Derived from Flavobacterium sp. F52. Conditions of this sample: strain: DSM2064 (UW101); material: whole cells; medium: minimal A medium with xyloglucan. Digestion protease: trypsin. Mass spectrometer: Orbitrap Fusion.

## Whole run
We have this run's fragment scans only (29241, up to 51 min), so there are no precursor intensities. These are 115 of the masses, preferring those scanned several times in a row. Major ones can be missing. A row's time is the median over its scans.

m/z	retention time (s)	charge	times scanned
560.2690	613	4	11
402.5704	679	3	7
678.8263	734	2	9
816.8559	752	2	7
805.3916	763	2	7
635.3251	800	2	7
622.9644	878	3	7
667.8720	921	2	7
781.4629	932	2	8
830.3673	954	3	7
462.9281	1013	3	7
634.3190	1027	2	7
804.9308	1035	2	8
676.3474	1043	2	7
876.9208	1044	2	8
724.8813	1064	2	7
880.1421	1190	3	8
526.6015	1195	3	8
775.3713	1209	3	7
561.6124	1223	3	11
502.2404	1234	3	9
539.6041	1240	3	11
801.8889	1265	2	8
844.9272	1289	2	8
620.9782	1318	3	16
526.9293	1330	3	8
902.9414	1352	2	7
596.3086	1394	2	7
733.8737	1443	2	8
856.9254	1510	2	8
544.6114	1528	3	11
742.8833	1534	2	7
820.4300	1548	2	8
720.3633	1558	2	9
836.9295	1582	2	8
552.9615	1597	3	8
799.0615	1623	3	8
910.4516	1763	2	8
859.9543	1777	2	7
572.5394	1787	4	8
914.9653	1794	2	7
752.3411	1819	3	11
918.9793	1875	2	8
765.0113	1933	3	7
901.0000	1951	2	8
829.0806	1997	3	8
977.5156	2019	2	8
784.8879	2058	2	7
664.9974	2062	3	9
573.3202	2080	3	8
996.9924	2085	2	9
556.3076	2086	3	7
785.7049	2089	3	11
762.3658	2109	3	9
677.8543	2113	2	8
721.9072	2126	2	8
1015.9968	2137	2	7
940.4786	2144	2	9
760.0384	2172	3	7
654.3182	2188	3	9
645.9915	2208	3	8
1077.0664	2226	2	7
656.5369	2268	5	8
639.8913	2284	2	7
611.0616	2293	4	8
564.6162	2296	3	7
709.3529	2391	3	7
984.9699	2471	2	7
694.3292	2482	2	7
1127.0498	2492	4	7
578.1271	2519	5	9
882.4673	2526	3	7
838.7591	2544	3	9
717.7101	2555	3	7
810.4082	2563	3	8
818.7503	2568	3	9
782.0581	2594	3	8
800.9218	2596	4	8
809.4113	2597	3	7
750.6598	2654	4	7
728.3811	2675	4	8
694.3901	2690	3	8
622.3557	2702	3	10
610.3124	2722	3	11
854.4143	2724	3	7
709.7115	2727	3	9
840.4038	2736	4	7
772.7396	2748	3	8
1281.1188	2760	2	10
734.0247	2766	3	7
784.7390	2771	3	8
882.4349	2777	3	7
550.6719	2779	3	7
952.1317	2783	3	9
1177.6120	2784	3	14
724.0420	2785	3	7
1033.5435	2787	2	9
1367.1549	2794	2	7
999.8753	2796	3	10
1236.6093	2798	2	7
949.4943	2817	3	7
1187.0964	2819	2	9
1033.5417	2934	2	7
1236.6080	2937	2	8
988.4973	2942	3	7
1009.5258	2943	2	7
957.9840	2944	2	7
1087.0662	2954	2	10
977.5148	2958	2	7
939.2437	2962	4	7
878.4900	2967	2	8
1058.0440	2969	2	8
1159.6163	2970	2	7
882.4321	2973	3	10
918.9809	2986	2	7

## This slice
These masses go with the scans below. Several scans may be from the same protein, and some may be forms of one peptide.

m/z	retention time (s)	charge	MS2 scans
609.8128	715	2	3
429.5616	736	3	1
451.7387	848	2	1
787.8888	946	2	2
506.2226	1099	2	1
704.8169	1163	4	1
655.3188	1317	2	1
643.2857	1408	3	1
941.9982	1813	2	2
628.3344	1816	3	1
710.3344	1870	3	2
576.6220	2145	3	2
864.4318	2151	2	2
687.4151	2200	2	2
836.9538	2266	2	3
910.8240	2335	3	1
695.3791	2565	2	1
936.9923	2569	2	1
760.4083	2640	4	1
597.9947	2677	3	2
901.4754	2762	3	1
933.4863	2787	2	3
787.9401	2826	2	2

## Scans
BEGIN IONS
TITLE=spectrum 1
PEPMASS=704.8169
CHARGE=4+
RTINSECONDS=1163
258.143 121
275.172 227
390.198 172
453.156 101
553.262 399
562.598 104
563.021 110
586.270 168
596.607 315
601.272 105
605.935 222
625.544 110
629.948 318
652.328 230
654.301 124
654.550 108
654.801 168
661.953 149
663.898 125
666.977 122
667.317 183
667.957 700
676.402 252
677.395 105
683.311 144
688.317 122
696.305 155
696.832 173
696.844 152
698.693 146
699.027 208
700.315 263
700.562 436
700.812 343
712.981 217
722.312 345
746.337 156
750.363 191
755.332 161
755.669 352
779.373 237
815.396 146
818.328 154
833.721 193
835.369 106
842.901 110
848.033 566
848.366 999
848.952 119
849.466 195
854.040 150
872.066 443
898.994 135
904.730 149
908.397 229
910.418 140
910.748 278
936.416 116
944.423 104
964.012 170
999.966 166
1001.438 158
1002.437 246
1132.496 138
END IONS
Fragment assignments: 275.172 [y2 +QK]; 390.198 [y3 +D]; 553.262 [y4 +Y]; 652.328 [y5 +V]; 815.396 [y6 +Y]; 1001.438 [y8 +AD]; 999.966 [y16^2]; 666.977 [y16^3]; 750.363 [y18^3 +HI]; 779.373 [y19^3 +S]; 833.721 [y20^3 +Y]; 625.544 [y20^4]; 872.066 [y21^3 +D]; 654.301 [y21^4]; 910.418 [y22^3 +D]; 818.328 [b7]; 908.397 [b15^2]; 605.935 [b15^3]; 667.957 [b17^3 +AD]; 722.312 [b18^3 +Y]; 1132.496 [b19^2 +V]; 755.332 [b19^3]; 848.033 [b21^3 +YD]; 258.143 [y2-NH3]; 700.315 [parent-H2O^4]; 700.562 [parent-NH3^4]; 654.550 [y21^4 iso1]; 654.801 [y21^4 iso2]; 667.317 [y16^3 iso1]; 700.812 [parent-NH3^4 iso1]; 755.669 [b19^3 iso1]; 848.366 [b21^3 iso1]; 910.748 [y22^3 iso1]
Top hit: SDDYSHIKDNYRPSHADYVYDQK (confidence 99%)
From: Chorismate synthase (aroC, A0AAC9D1L3, Flavobacterium anhuiense)

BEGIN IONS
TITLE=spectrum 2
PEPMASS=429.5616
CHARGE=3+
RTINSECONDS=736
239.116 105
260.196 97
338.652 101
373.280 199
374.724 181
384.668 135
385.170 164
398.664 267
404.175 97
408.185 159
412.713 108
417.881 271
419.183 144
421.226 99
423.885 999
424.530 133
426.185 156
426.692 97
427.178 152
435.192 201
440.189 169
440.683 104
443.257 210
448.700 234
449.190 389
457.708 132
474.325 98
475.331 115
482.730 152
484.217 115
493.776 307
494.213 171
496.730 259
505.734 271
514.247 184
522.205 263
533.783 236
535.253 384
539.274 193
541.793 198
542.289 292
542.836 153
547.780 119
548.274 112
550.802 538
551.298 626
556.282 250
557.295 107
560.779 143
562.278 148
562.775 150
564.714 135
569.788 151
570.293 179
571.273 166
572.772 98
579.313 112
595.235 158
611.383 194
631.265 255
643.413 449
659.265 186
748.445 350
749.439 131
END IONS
Fragment assignments: 260.196 [y2 +LK]; 373.280 [y3 +L]; 474.325 [y4 +T]; 611.383 [y5 +H]; 748.445 [y6 +H]; 374.724 [y6^2]; 443.257 [y7^2 +H]; 493.776 [y8^2 +T]; 550.802 [y9^2 +N]; 338.652 [b5^2]; 457.708 [b7^2 +HT]; 514.247 [b8^2 +L]; 541.793 [y9-H2O^2]; 542.289 [y9-NH3^2]; 522.205 [b4-NH3]; 659.265 [b5-NH3]; 398.664 [b6-NH3^2]; 448.700 [b7-H2O^2]; 449.190 [b7-NH3^2]; 505.734 [b8-NH3^2]; 562.278 [b9-NH3^2]; 423.885 [parent-NH3^3]; 562.775 [b9-NH3^2 iso1]
Top hit: WNTHHHTLLK (confidence 99%)

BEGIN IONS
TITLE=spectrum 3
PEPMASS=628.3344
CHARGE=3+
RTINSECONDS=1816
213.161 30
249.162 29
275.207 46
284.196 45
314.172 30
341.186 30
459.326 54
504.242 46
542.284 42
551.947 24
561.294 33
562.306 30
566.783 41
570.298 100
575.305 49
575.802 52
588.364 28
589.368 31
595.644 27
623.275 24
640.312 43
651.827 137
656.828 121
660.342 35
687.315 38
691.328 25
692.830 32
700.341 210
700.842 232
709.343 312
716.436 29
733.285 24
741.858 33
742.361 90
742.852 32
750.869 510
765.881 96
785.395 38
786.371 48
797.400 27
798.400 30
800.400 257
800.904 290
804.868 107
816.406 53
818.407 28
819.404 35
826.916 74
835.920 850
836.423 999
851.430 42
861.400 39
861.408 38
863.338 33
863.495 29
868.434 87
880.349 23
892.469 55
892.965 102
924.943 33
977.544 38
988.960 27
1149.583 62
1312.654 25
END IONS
Fragment assignments: 275.207 [y2 +KK]; 459.326 [y4 +AI]; 588.364 [y5 +E]; 716.436 [y6 +Q]; 863.495 [y7 +F]; 977.544 [y8 +N]; 1149.583 [y10 +GD]; 575.305 [y10^2]; 1312.654 [y11 +Y]; 656.828 [y11^2]; 700.341 [y12^2 +S]; 750.869 [y13^2 +T]; 800.400 [y14^2 +V]; 835.920 [y15^2 +A]; 892.469 [y16^2 +I]; 213.161 [b2 +VI]; 284.196 [b3 +A]; 566.783 [y10-NH3^2]; 691.328 [y12-H2O^2]; 741.858 [y13-H2O^2]; 742.361 [y13-NH3^2]; 826.916 [y15-H2O^2]; 314.172 [int(EAI)]; 575.802 [y10^2 iso1]; 700.842 [y12^2 iso1]; 800.904 [y14^2 iso1]; 836.423 [y15^2 iso1]; 892.965 [y16^2 iso1]
Top hit: VIAVTSYGDNFQEAIKK (confidence 99%)

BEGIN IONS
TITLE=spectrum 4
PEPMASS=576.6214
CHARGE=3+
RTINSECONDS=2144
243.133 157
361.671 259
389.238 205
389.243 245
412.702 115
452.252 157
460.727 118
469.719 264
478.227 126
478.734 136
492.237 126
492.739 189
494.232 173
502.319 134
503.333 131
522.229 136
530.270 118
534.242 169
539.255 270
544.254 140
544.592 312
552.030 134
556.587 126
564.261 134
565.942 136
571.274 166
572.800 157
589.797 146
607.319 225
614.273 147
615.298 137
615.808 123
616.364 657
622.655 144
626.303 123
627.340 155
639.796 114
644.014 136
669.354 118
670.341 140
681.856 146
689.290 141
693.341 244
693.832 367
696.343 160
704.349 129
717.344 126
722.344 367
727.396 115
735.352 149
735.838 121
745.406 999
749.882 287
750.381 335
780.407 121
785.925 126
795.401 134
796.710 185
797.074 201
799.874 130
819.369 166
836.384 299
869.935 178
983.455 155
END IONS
Fragment assignments: 389.238 [y3 +LEK]; 502.319 [y4 +I]; 616.364 [y5 +N]; 745.406 [y6 +E]; 494.232 [b4]; 607.319 [b5 +L]; 722.344 [b6 +D]; 361.671 [b6^2]; 836.384 [b7 +N]; 983.455 [b8 +F]; 492.237 [b8^2]; 727.396 [y6-H2O]; 735.352 [y12-NH3^2]; 819.369 [b7-NH3]
Top hit: LQHDLDNFENILEK (confidence 99%)

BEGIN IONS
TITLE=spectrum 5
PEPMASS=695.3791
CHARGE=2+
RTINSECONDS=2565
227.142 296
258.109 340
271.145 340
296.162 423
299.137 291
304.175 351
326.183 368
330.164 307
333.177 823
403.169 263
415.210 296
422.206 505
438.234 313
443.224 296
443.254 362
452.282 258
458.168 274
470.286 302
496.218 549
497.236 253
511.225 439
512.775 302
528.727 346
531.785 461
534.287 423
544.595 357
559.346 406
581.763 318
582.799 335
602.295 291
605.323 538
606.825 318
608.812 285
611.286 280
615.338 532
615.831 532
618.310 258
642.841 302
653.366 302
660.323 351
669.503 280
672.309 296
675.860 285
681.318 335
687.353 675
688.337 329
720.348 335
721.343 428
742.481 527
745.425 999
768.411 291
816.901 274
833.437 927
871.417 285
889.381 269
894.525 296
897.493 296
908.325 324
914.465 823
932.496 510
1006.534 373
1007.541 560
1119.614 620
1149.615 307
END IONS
Fragment assignments: 333.177 [y3 +EGK]; 559.346 [y5 +II]; 745.425 [y6 +W]; 1006.534 [y8 +FN]; 1119.614 [y9 +L]; 615.338 [y10-H2O^2]; 615.831 [y10-NH3^2]
Top hit: AAQLFNWIIEGK (confidence 90%)

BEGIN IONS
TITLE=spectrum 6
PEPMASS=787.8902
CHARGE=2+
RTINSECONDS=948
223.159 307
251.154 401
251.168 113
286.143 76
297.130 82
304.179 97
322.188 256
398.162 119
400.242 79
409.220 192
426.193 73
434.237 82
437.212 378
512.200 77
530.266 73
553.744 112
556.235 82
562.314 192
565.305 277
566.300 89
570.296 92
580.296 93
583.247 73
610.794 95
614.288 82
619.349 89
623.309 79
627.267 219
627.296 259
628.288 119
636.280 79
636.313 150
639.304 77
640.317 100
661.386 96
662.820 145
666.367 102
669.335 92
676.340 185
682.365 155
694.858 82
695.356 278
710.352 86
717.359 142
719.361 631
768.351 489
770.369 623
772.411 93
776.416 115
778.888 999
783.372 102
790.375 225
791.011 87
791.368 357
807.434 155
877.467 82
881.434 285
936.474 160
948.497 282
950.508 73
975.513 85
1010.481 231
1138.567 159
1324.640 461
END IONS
Fragment assignments: 409.220 [y3 +AYR]; 639.304 [y5 +TE]; 768.351 [y6 +E]; 881.434 [y7 +I]; 1010.481 [y8 +E]; 1138.567 [y9 +K]; 627.296 [y10^2 +D]; 1324.640 [y11 +A]; 662.820 [y11^2]; 719.361 [y12^2 +L]; 251.154 [b2 +HL]; 322.188 [b3 +A]; 437.212 [b4 +D]; 565.305 [b5 +K]; 807.434 [b7 +EI]; 936.474 [b8 +E]; 710.352 [y12-H2O^2]; 304.179 [b3-H2O]; 676.340 [b6-H2O]; 610.794 [b11-NH3^2]; 223.159 [a2]; 778.888 [parent-H2O^2]
Top hit: HLADKEIETEAYR (confidence 99%)

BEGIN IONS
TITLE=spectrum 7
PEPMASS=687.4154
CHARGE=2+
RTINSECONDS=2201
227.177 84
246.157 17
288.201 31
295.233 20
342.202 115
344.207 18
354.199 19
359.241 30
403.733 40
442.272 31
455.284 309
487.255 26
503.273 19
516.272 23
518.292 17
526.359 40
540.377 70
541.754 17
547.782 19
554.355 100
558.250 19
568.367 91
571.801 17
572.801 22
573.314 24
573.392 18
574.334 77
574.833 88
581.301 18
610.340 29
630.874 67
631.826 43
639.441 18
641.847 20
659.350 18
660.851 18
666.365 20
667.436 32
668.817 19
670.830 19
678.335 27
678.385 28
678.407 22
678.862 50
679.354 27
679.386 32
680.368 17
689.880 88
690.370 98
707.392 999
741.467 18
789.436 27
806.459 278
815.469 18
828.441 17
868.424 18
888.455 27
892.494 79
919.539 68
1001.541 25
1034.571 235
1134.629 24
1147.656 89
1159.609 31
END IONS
Fragment assignments: 246.157 [y2 +AR]; 359.241 [y3 +I]; 610.340 [y5 +NH]; 707.392 [y6 +P]; 354.199 [y6^2]; 806.459 [y7 +V]; 403.733 [y7^2]; 919.539 [y8 +I]; 1034.571 [y9 +D]; 1147.656 [y10 +I]; 574.334 [y10^2]; 630.874 [y11^2 +L]; 227.177 [b2 +LL]; 455.284 [b4 +ID]; 568.367 [b5 +I]; 667.436 [b6 +V]; 690.370 [y6-NH3]; 789.436 [y7-NH3]; 540.377 [a5]; 639.441 [a6]; 678.407 [parent-H2O^2]; 342.202 [int(LID)]; 574.833 [y10^2 iso1]
Top hit: LLIDIVPNHIAR (confidence 99%)

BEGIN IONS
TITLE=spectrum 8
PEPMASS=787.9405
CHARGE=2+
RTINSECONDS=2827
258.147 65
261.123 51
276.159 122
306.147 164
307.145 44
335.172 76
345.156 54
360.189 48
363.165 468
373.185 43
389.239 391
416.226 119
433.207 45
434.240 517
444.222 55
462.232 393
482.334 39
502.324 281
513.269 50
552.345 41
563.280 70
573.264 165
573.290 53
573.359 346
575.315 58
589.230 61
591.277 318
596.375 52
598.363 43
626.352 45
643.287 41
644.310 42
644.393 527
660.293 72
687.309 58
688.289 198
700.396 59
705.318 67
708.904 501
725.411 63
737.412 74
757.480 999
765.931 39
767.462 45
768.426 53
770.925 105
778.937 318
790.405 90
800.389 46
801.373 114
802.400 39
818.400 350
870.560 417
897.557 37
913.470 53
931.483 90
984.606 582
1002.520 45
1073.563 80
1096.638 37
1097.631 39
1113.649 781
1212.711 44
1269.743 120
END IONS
Fragment assignments: 276.159 [y2 +EK]; 389.239 [y3 +I]; 502.324 [y4 +I]; 573.359 [y5 +A]; 644.393 [y6 +A]; 757.480 [y7 +L]; 870.560 [y8 +I]; 984.606 [y9 +N]; 1113.649 [y10 +E]; 1212.711 [y11 +V]; 1269.743 [y12 +G]; 708.904 [y13^2 +F]; 737.412 [y14^2 +G]; 306.147 [b3 +TGF]; 363.165 [b4 +G]; 462.232 [b5 +V]; 591.277 [b6 +E]; 705.318 [b7 +N]; 818.400 [b8 +I]; 931.483 [b9 +L]; 1002.520 [b10 +A]; 1073.563 [b11 +A]; 258.147 [y2-H2O]; 1096.638 [y10-NH3]; 700.396 [y13-NH3^2]; 345.156 [b4-H2O]; 444.222 [b5-H2O]; 573.264 [b6-H2O]; 687.309 [b7-H2O]; 688.289 [b7-NH3]; 800.389 [b8-H2O]; 801.373 [b8-NH3]; 913.470 [b9-H2O]; 335.172 [a4]; 434.240 [a5]; 563.280 [a6]; 790.405 [a8]; 778.937 [parent-H2O^2]; 433.207 [int(FGVE)]
Top hit: TGFGVENILAAIIEK (confidence 99%)
From: Elongation factor 4 (lepA, A0A444W0P5, Flavobacterium anhuiense)

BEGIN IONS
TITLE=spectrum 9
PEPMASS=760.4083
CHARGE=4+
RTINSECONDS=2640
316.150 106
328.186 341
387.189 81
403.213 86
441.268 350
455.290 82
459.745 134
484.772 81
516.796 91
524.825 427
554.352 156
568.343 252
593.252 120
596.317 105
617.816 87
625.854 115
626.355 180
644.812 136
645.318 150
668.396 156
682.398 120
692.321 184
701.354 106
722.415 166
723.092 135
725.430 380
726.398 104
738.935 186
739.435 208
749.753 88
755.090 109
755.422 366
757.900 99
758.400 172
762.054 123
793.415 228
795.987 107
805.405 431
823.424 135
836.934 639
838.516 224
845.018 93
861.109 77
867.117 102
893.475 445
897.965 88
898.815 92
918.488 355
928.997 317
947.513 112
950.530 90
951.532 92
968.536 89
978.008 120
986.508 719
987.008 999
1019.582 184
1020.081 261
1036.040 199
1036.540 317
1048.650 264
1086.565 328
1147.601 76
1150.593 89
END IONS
Fragment assignments: 722.415 [y6]; 644.812 [y11^2]; 701.354 [y12^2 +I]; 757.900 [y13^2 +L]; 793.415 [y14^2 +A]; 836.934 [y15^2 +S]; 893.475 [y16^2 +L]; 928.997 [y17^2 +A]; 986.508 [y18^2 +D]; 1036.040 [y19^2 +V]; 1086.565 [y20^2 +T]; 1150.593 [y21^2 +Q]; 328.186 [b3 +LDV]; 441.268 [b4 +L]; 554.352 [b5 +L]; 668.396 [b6 +N]; 739.435 [b7 +A]; 968.536 [b9 +QT]; 950.530 [b9-H2O]; 316.150 [int(TVD)]; 387.189 [int(TVDA)]; 645.318 [y11^2 iso1]; 758.400 [y13^2 iso1]; 951.532 [b9-H2O iso1]; 987.008 [y18^2 iso1]; 1036.540 [y19^2 iso1]
Top hit: LDVLLNAQTVDALSALIHEDNAYNIGKK (confidence 99%)
From: Elongation factor 4 (lepA, A0A444W0P5, Flavobacterium anhuiense)
Another precursor seems to contribute: DKGYEVLLLDSPIISHLIQK [z=3] - 593.252 [b5]; 692.321 [b6]; 725.430 [y6]; 805.405 [b7]; 838.516 [y7]; 918.488 [b8]; 1048.650 [y9]

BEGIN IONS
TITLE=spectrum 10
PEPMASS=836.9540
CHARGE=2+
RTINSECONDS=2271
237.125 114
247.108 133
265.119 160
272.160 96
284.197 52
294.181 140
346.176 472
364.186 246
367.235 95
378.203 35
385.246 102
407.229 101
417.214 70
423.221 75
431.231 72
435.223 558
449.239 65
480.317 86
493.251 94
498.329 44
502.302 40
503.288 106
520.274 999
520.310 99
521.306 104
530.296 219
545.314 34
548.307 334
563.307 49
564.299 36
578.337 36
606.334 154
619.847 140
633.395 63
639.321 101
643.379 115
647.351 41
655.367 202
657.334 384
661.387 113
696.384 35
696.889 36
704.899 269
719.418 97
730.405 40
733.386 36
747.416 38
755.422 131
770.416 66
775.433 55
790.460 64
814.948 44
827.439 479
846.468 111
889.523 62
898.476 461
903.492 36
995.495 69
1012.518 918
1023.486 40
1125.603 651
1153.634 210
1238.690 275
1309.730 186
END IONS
Fragment assignments: 294.181 [y2 +FK]; 423.221 [y3 +E]; 520.274 [y4 +P]; 657.334 [y5 +H]; 770.416 [y6 +L]; 827.439 [y7 +G]; 898.476 [y8 +A]; 1012.518 [y9 +N]; 1125.603 [y10 +L]; 563.307 [y10^2]; 1238.690 [y11 +L]; 619.847 [y11^2]; 1309.730 [y12 +A]; 655.367 [y12^2]; 704.899 [y13^2 +V]; 755.422 [y14^2 +T]; 265.119 [b2 +YT]; 364.186 [b3 +V]; 435.223 [b4 +A]; 548.307 [b5 +L]; 661.387 [b6 +L]; 775.433 [b7 +N]; 846.468 [b8 +A]; 903.492 [b9 +G]; 1153.634 [b11 +LH]; 639.321 [y5-H2O]; 995.495 [y9-NH3]; 696.384 [y13-NH3^2]; 247.108 [b2-H2O]; 346.176 [b3-H2O]; 417.214 [b4-H2O]; 530.296 [b5-H2O]; 643.379 [b6-H2O]; 237.125 [a2]; 407.229 [a4]; 520.310 [a5]; 633.395 [a6]; 272.160 [int(TVA)]; 284.197 [int(VAL)]; 385.246 [int(TVAL)]; 696.889 [y13-NH3^2 iso1]
Top hit: YTVALLNAGLHPEFK (confidence 99%)

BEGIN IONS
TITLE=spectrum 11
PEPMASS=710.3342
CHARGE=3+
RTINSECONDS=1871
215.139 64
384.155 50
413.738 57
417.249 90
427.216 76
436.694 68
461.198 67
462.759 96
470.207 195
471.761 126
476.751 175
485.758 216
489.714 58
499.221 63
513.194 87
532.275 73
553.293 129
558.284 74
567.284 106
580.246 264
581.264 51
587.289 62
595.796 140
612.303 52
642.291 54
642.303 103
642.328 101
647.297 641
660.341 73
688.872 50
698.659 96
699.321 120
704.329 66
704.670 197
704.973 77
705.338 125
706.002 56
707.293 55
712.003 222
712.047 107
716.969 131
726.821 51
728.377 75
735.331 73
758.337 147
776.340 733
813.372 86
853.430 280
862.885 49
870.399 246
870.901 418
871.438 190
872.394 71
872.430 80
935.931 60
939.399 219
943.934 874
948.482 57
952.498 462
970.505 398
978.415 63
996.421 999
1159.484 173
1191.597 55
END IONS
Fragment assignments: 417.249 [y3 +IER]; 532.275 [y4 +D]; 647.297 [y5 +D]; 776.340 [y6 +E]; 939.399 [y7 +Y]; 470.207 [y7^2]; 996.421 [y8 +G]; 1159.484 [y9 +Y]; 580.246 [y9^2]; 735.331 [y12^2 +PNV]; 813.372 [y13^2 +R]; 870.399 [y14^2 +N]; 943.934 [y15^2 +F]; 660.341 [b5]; 871.438 [b7 +PN]; 970.505 [b8 +V]; 485.758 [b8^2]; 567.284 [b9^2 +Y]; 595.796 [b10^2 +G]; 758.337 [y6-H2O]; 461.198 [y7-H2O^2]; 978.415 [y8-H2O]; 489.714 [y8-H2O^2]; 726.821 [y12-NH3^2]; 642.328 [b5-H2O]; 853.430 [b7-H2O]; 427.216 [b7-H2O^2]; 952.498 [b8-H2O]; 476.751 [b8-H2O^2]; 558.284 [b9-H2O^2]; 587.289 [b10-NH3^2]; 215.139 [a2]; 704.329 [parent-H2O^3]; 384.155 [int(YGY)]; 513.194 [int(YGYE)]; 870.901 [y14^2 iso1]
Top hit: ELFNRPNVYGYEDDIER (confidence 99%)
From: Glycogen synthase (glgA, A0ABY0LMF5, Flavobacterium anhuiense)

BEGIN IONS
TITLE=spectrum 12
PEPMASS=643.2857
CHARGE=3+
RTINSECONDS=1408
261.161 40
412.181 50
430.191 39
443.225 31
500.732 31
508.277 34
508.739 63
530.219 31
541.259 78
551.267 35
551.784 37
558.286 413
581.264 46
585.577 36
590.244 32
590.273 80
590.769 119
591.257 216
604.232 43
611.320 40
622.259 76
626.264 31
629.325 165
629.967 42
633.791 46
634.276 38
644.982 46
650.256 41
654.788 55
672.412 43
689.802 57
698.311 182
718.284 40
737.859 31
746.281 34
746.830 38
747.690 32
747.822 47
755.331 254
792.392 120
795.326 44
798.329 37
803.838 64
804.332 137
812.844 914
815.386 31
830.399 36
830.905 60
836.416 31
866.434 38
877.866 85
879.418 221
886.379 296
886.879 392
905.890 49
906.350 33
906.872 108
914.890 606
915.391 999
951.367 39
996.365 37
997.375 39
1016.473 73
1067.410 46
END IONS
Fragment assignments: no assignments
Top hit: unidentified

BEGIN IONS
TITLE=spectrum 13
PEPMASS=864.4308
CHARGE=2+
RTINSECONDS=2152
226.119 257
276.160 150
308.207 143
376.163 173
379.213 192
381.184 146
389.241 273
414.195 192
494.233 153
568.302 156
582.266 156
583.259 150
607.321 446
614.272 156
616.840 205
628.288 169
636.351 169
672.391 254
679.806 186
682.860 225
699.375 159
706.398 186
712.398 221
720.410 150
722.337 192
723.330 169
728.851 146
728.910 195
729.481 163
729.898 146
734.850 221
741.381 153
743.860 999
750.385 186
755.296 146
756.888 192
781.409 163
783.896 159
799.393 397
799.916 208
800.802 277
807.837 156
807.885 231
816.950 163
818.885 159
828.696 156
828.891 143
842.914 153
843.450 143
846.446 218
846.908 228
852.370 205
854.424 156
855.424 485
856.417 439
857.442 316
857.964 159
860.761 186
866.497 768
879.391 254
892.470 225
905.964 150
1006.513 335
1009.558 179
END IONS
Same neutral mass as scan 4, at another charge and at about the same time. Shared peaks include scan 4's b4, b5, b6 and y3.
Fragment assignments: 276.160 [y2 +EK]; 389.241 [y3 +L]; 892.470 [y7]; 1006.513 [y8 +N]; 743.860 [y12^2]; 807.885 [y13^2 +Q]; 379.213 [b3 +LQH]; 494.233 [b4 +D]; 607.321 [b5 +L]; 722.337 [b6 +D]; 734.850 [y12-H2O^2]; 799.393 [y13-NH3^2]; 855.424 [parent-H2O^2]
Top hit: LQHDLDNFENILEK (confidence 99%)

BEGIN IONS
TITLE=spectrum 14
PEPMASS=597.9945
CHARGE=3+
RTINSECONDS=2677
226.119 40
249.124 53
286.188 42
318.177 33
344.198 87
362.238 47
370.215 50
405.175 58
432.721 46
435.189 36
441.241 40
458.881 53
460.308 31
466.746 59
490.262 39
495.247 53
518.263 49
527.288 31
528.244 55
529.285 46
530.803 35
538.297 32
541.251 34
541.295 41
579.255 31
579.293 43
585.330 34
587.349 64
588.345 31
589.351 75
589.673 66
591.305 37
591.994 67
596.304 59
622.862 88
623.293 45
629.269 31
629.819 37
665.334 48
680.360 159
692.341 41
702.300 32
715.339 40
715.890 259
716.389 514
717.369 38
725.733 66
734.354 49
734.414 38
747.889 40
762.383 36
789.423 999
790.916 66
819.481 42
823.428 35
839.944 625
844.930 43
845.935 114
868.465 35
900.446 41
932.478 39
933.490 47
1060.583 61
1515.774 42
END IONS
Fragment assignments: 460.308 [y4]; 589.351 [y5 +E]; 932.478 [y8 +DVE]; 466.746 [y8^2]; 1060.583 [y9 +K]; 530.803 [y9^2]; 587.349 [y10^2 +L]; 622.862 [y11^2 +A]; 680.360 [y12^2 +D]; 715.890 [y13^2 +A]; 789.423 [y14^2 +F]; 839.944 [y15^2 +T]; 823.428 [b15^2]; 344.198 [b3-H2O]; 529.285 [b10-NH3^2]; 1515.774 [b14-NH3]; 591.994 [parent-H2O^3]; 249.124 [int(TF)]; 405.175 [int(FADA)]
Top hit: LTFADALKDVEEISIK (confidence 99%)

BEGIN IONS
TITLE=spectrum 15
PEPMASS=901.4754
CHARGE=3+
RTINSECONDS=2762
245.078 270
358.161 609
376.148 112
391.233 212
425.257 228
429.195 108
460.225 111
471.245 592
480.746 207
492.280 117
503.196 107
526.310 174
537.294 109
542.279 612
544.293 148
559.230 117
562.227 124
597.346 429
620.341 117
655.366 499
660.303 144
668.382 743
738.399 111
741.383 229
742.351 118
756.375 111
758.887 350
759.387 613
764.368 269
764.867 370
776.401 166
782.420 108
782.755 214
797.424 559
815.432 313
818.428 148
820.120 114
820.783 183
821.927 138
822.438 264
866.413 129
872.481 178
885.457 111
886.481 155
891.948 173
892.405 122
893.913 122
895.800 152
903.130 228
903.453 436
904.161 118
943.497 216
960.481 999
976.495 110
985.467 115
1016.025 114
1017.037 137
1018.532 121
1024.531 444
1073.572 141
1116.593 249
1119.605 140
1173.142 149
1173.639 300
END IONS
Fragment assignments: 425.257 [y3 +IHR]; 526.310 [y4 +T]; 597.346 [y5 +A]; 668.382 [y6 +A]; 797.424 [y7 +E]; 960.481 [y8 +Y]; 480.746 [y8^2]; 1073.572 [y9 +L]; 537.294 [y9^2]; 821.927 [y14^2]; 1024.531 [y17^2 +YNK]; 1116.593 [y19^2 +AI]; 1173.142 [y20^2 +I]; 820.120 [y21^3 +I]; 245.078 [b2 +DE]; 358.161 [b3 +I]; 471.245 [b4 +I]; 542.279 [b5 +A]; 655.366 [b6 +I]; 818.428 [b7 +Y]; 758.887 [b13^2]; 815.432 [b14^2 +L]; 1016.025 [y17-NH3^2]; 895.800 [parent-NH3^3]; 759.387 [b13^2 iso1]; 1173.639 [y20^2 iso1]
Top hit: DEIIAIYNKPLMDLLYEAATIHR (confidence 99%)

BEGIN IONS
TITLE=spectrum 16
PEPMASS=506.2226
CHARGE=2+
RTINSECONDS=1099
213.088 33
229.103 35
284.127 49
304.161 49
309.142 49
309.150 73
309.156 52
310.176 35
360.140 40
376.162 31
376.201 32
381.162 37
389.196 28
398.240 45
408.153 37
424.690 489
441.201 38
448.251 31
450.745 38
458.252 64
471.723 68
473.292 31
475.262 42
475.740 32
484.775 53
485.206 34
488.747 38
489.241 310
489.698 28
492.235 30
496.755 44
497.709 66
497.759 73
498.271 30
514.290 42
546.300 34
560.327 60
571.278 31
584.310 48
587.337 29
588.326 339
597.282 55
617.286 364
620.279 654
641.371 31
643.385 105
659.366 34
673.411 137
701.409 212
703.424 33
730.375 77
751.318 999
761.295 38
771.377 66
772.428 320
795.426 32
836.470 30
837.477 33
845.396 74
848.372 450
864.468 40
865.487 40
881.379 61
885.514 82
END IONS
Fragment assignments: 304.161 [y2 +ER]; 489.241 [y4 +NA]; 620.279 [y5 +M]; 751.318 [y6 +M]; 376.162 [y6^2]; 848.372 [y7 +P]; 424.690 [y7^2]; 497.709 [parent-NH3^2]; 360.140 [int(PMM)]
Top hit: YPMMNAER (confidence 99%)

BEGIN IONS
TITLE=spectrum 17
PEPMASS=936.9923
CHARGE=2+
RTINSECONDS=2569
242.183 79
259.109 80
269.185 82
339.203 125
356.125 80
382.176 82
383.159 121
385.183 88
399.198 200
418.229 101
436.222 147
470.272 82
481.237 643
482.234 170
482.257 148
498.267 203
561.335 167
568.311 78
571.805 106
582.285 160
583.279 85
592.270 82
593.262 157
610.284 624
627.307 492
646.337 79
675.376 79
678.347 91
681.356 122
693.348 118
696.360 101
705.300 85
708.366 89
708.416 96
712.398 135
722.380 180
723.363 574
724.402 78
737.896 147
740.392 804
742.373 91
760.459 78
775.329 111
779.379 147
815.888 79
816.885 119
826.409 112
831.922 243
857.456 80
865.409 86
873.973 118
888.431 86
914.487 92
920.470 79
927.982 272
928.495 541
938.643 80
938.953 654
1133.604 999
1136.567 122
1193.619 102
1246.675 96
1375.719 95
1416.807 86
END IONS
Fragment assignments: 561.335 [y5]; 708.416 [y6 +F]; 1133.604 [y10]; 1246.675 [y11 +I]; 1375.719 [y12 +E]; 737.896 [y13^2 +V]; 399.198 [b4]; 498.267 [b5 +V]; 627.307 [b6 +E]; 740.392 [b7 +I]; 242.183 [y2-H2O]; 382.176 [b4-NH3]; 481.237 [b5-NH3]; 610.284 [b6-NH3]; 722.380 [b7-H2O]; 723.363 [b7-NH3]; 470.272 [a5]; 712.398 [a7]; 927.982 [parent-H2O^2]; 928.495 [parent-NH3^2]; 339.203 [int(IPQ)]
Top hit: QVGNVEIPQEAFMAVLK (confidence 90%)
From: Elongation factor 4 (lepA, A0A444W0P5, Flavobacterium anhuiense)

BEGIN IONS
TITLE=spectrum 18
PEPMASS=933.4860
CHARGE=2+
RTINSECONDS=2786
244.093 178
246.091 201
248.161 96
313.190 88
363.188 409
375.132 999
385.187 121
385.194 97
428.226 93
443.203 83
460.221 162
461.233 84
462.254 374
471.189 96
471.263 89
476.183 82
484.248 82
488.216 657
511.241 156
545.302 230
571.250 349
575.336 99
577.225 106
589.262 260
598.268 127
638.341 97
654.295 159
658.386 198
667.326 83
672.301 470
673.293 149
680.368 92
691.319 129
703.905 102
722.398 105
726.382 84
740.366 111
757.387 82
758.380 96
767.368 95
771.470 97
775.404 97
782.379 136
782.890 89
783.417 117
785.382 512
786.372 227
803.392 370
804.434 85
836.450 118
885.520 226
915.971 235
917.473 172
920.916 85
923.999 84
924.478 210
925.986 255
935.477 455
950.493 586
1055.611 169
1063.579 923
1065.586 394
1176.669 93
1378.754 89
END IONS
Fragment assignments: 248.161 [y2 +TK]; 363.188 [y3 +D]; 462.254 [y4 +V]; 575.336 [y5 +L]; 722.398 [y6 +F]; 836.450 [y7 +N]; 950.493 [y8 +N]; 1063.579 [y9 +L]; 1176.669 [y10 +I]; 1378.754 [y12 +TT]; 246.091 [b2 +MN]; 375.132 [b3 +E]; 488.216 [b4 +I]; 589.262 [b5 +T]; 803.392 [b7 +TI]; 471.189 [b4-NH3]; 571.250 [b5-H2O]; 672.301 [b6-H2O]; 673.293 [b6-NH3]; 785.382 [b7-H2O]; 786.372 [b7-NH3]; 460.221 [a4]; 775.404 [a7]; 924.478 [parent-H2O^2]; 244.093 [int(NE)]
Top hit: MNEITTILNNFLVDTK (confidence 99%)

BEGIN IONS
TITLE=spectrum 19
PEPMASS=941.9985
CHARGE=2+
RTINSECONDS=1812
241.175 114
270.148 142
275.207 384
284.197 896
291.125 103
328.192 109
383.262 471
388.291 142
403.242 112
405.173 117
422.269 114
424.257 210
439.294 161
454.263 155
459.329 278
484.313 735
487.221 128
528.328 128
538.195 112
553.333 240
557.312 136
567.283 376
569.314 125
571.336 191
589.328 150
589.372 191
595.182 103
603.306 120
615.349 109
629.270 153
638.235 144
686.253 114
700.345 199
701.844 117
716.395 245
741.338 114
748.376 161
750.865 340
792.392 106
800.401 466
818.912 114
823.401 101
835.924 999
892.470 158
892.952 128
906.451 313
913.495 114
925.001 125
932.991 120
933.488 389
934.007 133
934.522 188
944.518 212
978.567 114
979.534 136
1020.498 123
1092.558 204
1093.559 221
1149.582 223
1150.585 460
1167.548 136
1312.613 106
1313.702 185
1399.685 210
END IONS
The same neutral mass as scan 3, in a different charge state and at about the same time. Recurring here: scan 3's y2, y4, y10, y12^2, y13^2, y14^2, y15^2 and y16^2.
Fragment assignments: 275.207 [y2 +KK]; 388.291 [y3 +I]; 459.329 [y4 +A]; 1092.558 [y9]; 1149.582 [y10 +G]; 1399.685 [y12 +SY]; 700.345 [y12^2]; 750.865 [y13^2 +T]; 800.401 [y14^2 +V]; 835.924 [y15^2 +A]; 892.470 [y16^2 +I]; 284.197 [b3 +VIA]; 383.262 [b4 +V]; 484.313 [b5 +T]; 571.336 [b6 +S]; 906.451 [b9 +YGD]; 1020.498 [b10 +N]; 1167.548 [b11 +F]; 553.333 [b6-H2O]; 716.395 [b7-H2O]; 932.991 [parent-H2O^2]; 933.488 [parent-NH3^2]; 405.173 [int(FQE)]; 1093.559 [y9 iso1]
Top hit: VIAVTSYGDNFQEAIKK (confidence 90%); or VIAVTSYGDDFQQAIKK (confidence 5%)

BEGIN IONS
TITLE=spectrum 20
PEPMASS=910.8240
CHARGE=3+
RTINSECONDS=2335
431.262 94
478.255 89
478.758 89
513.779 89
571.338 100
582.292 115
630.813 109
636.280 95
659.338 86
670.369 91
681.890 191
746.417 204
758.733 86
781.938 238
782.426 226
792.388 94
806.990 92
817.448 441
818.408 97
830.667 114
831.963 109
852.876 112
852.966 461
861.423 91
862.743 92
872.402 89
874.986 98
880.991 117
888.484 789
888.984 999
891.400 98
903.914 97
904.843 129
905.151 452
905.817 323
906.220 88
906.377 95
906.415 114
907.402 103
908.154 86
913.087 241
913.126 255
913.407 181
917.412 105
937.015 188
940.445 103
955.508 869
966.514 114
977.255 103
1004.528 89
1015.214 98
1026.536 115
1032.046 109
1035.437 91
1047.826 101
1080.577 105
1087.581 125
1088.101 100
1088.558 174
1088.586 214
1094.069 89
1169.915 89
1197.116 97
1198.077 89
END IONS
Fragment assignments: 955.508 [y9]; 478.255 [y9^2]; 1026.536 [y10 +A]; 513.779 [y10^2]; 1080.577 [y21^2]; 571.338 [b5]; 681.890 [b12^2]; 746.417 [b13^2 +E]; 781.938 [b14^2 +A]; 817.448 [b15^2 +A]; 852.966 [b16^2 +A]; 888.484 [b17^2 +A]; 937.015 [b18^2 +P]; 782.426 [b7-H2O]; 905.151 [parent-NH3^3]; 478.758 [y9^2 iso1]; 888.984 [b17^2 iso1]
Top hit: KDTLITQILAHQEAAAAPPAETIAEK (confidence 90%)

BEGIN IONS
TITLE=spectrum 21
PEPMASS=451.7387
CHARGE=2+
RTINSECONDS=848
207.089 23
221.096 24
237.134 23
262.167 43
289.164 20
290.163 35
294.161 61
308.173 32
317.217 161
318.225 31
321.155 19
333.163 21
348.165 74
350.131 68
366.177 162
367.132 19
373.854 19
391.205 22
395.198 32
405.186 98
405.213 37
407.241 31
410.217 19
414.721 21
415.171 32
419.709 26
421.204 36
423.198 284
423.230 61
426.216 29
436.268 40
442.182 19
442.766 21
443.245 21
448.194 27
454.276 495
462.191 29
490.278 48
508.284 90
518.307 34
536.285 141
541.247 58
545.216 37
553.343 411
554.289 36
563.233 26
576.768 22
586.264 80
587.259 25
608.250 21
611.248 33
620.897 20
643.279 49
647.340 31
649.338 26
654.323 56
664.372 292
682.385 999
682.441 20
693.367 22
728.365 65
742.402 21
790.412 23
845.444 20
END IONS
Fragment assignments: 317.217 [y3 +GIK]; 454.276 [y4 +H]; 553.343 [y5 +V]; 682.385 [y6 +E]; 845.444 [y7 +Y]; 423.230 [y7^2]; 221.096 [b2 +GY]; 350.131 [b3 +E]; 586.264 [b5 +VH]; 643.279 [b6 +G]; 436.268 [y4-H2O]; 664.372 [y6-H2O]; 414.721 [y7-NH3^2]; 237.134 [int(VH)]; 308.173 [int(HGI)]; 348.165 [int(EVH-H2O)]; 366.177 [int(EVH)]; 407.241 [int(VHGI)]; 423.198 [int(EVHG)]
Top hit: GYEVHGIK (confidence 99%)

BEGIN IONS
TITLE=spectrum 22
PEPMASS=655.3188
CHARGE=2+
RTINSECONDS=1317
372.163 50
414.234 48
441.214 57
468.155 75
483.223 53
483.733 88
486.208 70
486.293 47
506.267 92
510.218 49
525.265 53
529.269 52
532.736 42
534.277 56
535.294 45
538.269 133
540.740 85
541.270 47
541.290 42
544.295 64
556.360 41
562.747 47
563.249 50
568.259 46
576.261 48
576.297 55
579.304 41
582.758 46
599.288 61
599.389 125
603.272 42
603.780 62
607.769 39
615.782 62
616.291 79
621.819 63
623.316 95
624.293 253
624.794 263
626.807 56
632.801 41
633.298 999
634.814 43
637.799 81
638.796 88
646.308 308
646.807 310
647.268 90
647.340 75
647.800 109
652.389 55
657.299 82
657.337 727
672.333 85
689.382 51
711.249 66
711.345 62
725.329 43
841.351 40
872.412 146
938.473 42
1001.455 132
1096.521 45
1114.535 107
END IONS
Fragment assignments: 441.214 [y3 +FM[Oxidation]K]; 711.345 [y6 +GNV]; 938.473 [y8 +NL]; 538.269 [y9^2 +H]; 372.163 [b3 +AYH]; 486.208 [b4 +N]; 599.288 [b5 +L]; 506.267 [y9-CH4SO^2]; 623.316 [parent-CH4SO^2]; 646.308 [parent-H2O^2]; 646.807 [parent-NH3^2]
Top hit: AYHNLGNVFM[Oxidation]K (confidence 99%)

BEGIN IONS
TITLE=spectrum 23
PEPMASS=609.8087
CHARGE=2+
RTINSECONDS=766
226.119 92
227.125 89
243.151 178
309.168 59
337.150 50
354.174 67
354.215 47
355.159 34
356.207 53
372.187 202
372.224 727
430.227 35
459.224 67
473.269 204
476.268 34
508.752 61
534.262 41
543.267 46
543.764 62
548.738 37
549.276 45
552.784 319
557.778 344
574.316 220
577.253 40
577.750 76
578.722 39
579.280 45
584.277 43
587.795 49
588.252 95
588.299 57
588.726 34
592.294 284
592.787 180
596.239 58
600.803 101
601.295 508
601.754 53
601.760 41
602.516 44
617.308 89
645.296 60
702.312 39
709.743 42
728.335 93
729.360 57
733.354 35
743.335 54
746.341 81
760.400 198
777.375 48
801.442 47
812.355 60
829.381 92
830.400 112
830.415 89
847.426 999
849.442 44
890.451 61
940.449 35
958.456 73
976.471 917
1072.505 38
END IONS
Fragment assignments: 372.224 [y3 +PQK]; 473.269 [y4 +T]; 574.316 [y5 +T]; 760.400 [y6 +W]; 847.426 [y7 +S]; 976.471 [y8 +E]; 552.784 [y9^2 +K]; 372.187 [b3 +NKE]; 459.224 [b4 +S]; 645.296 [b5 +W]; 746.341 [b6 +T]; 1072.505 [b9 +TPQ]; 354.215 [y3-H2O]; 830.400 [y7-NH3]; 958.456 [y8-H2O]; 226.119 [b2-NH3]; 354.174 [b3-H2O]; 355.159 [b3-NH3]; 728.335 [b6-H2O]; 829.381 [b7-H2O]; 600.803 [parent-H2O^2]; 601.295 [parent-NH3^2]
Top hit: NKESWTTPQK (confidence 99%)

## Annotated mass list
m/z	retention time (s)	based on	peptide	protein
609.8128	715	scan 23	NKESWTTPQK	-
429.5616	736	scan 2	WNTHHHTLLK	-
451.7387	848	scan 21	GYEVHGIK	-
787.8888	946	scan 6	HLADKEIETEAYR	-
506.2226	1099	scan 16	YPMMNAER	-
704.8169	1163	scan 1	SDDYSHIKDNYRPSHADYVYDQK	aroC
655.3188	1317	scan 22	AYHNLGNVFM[Oxidation]K	-
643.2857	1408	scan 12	unknown	-
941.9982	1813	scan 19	VIAVTSYGDNFQEAIKK	-
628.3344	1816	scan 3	VIAVTSYGDNFQEAIKK	-
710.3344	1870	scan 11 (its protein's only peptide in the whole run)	ELFNRPNVYGYEDDIER	glgA (rests on one peptide)
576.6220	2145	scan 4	LQHDLDNFENILEK	-
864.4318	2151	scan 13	LQHDLDNFENILEK	-
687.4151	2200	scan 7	LLIDIVPNHIAR	-
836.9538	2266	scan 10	YTVALLNAGLHPEFK	-
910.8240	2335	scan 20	KDTLITQILAHQEAAAAPPAETIAEK	-
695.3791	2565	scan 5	AAQLFNWIIEGK	-
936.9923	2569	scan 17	QVGNVEIPQEAFMAVLK	lepA
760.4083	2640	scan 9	LDVLLNAQTVDALSALIHEDNAYNIGKK	lepA
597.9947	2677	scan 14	LTFADALKDVEEISIK	-
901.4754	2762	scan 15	DEIIAIYNKPLMDLLYEAATIHR	-
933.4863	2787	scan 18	MNEITTILNNFLVDTK	-
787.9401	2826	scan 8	TGFGVENILAAIIEK	lepA

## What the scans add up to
- Scans 8, 9 and 17: 3 peptides of Elongation factor 4 (lepA, A0A444W0P5, Flavobacterium anhuiense). These scans cover residues 164-178, 485-512 and 579-595 of its 598 residues.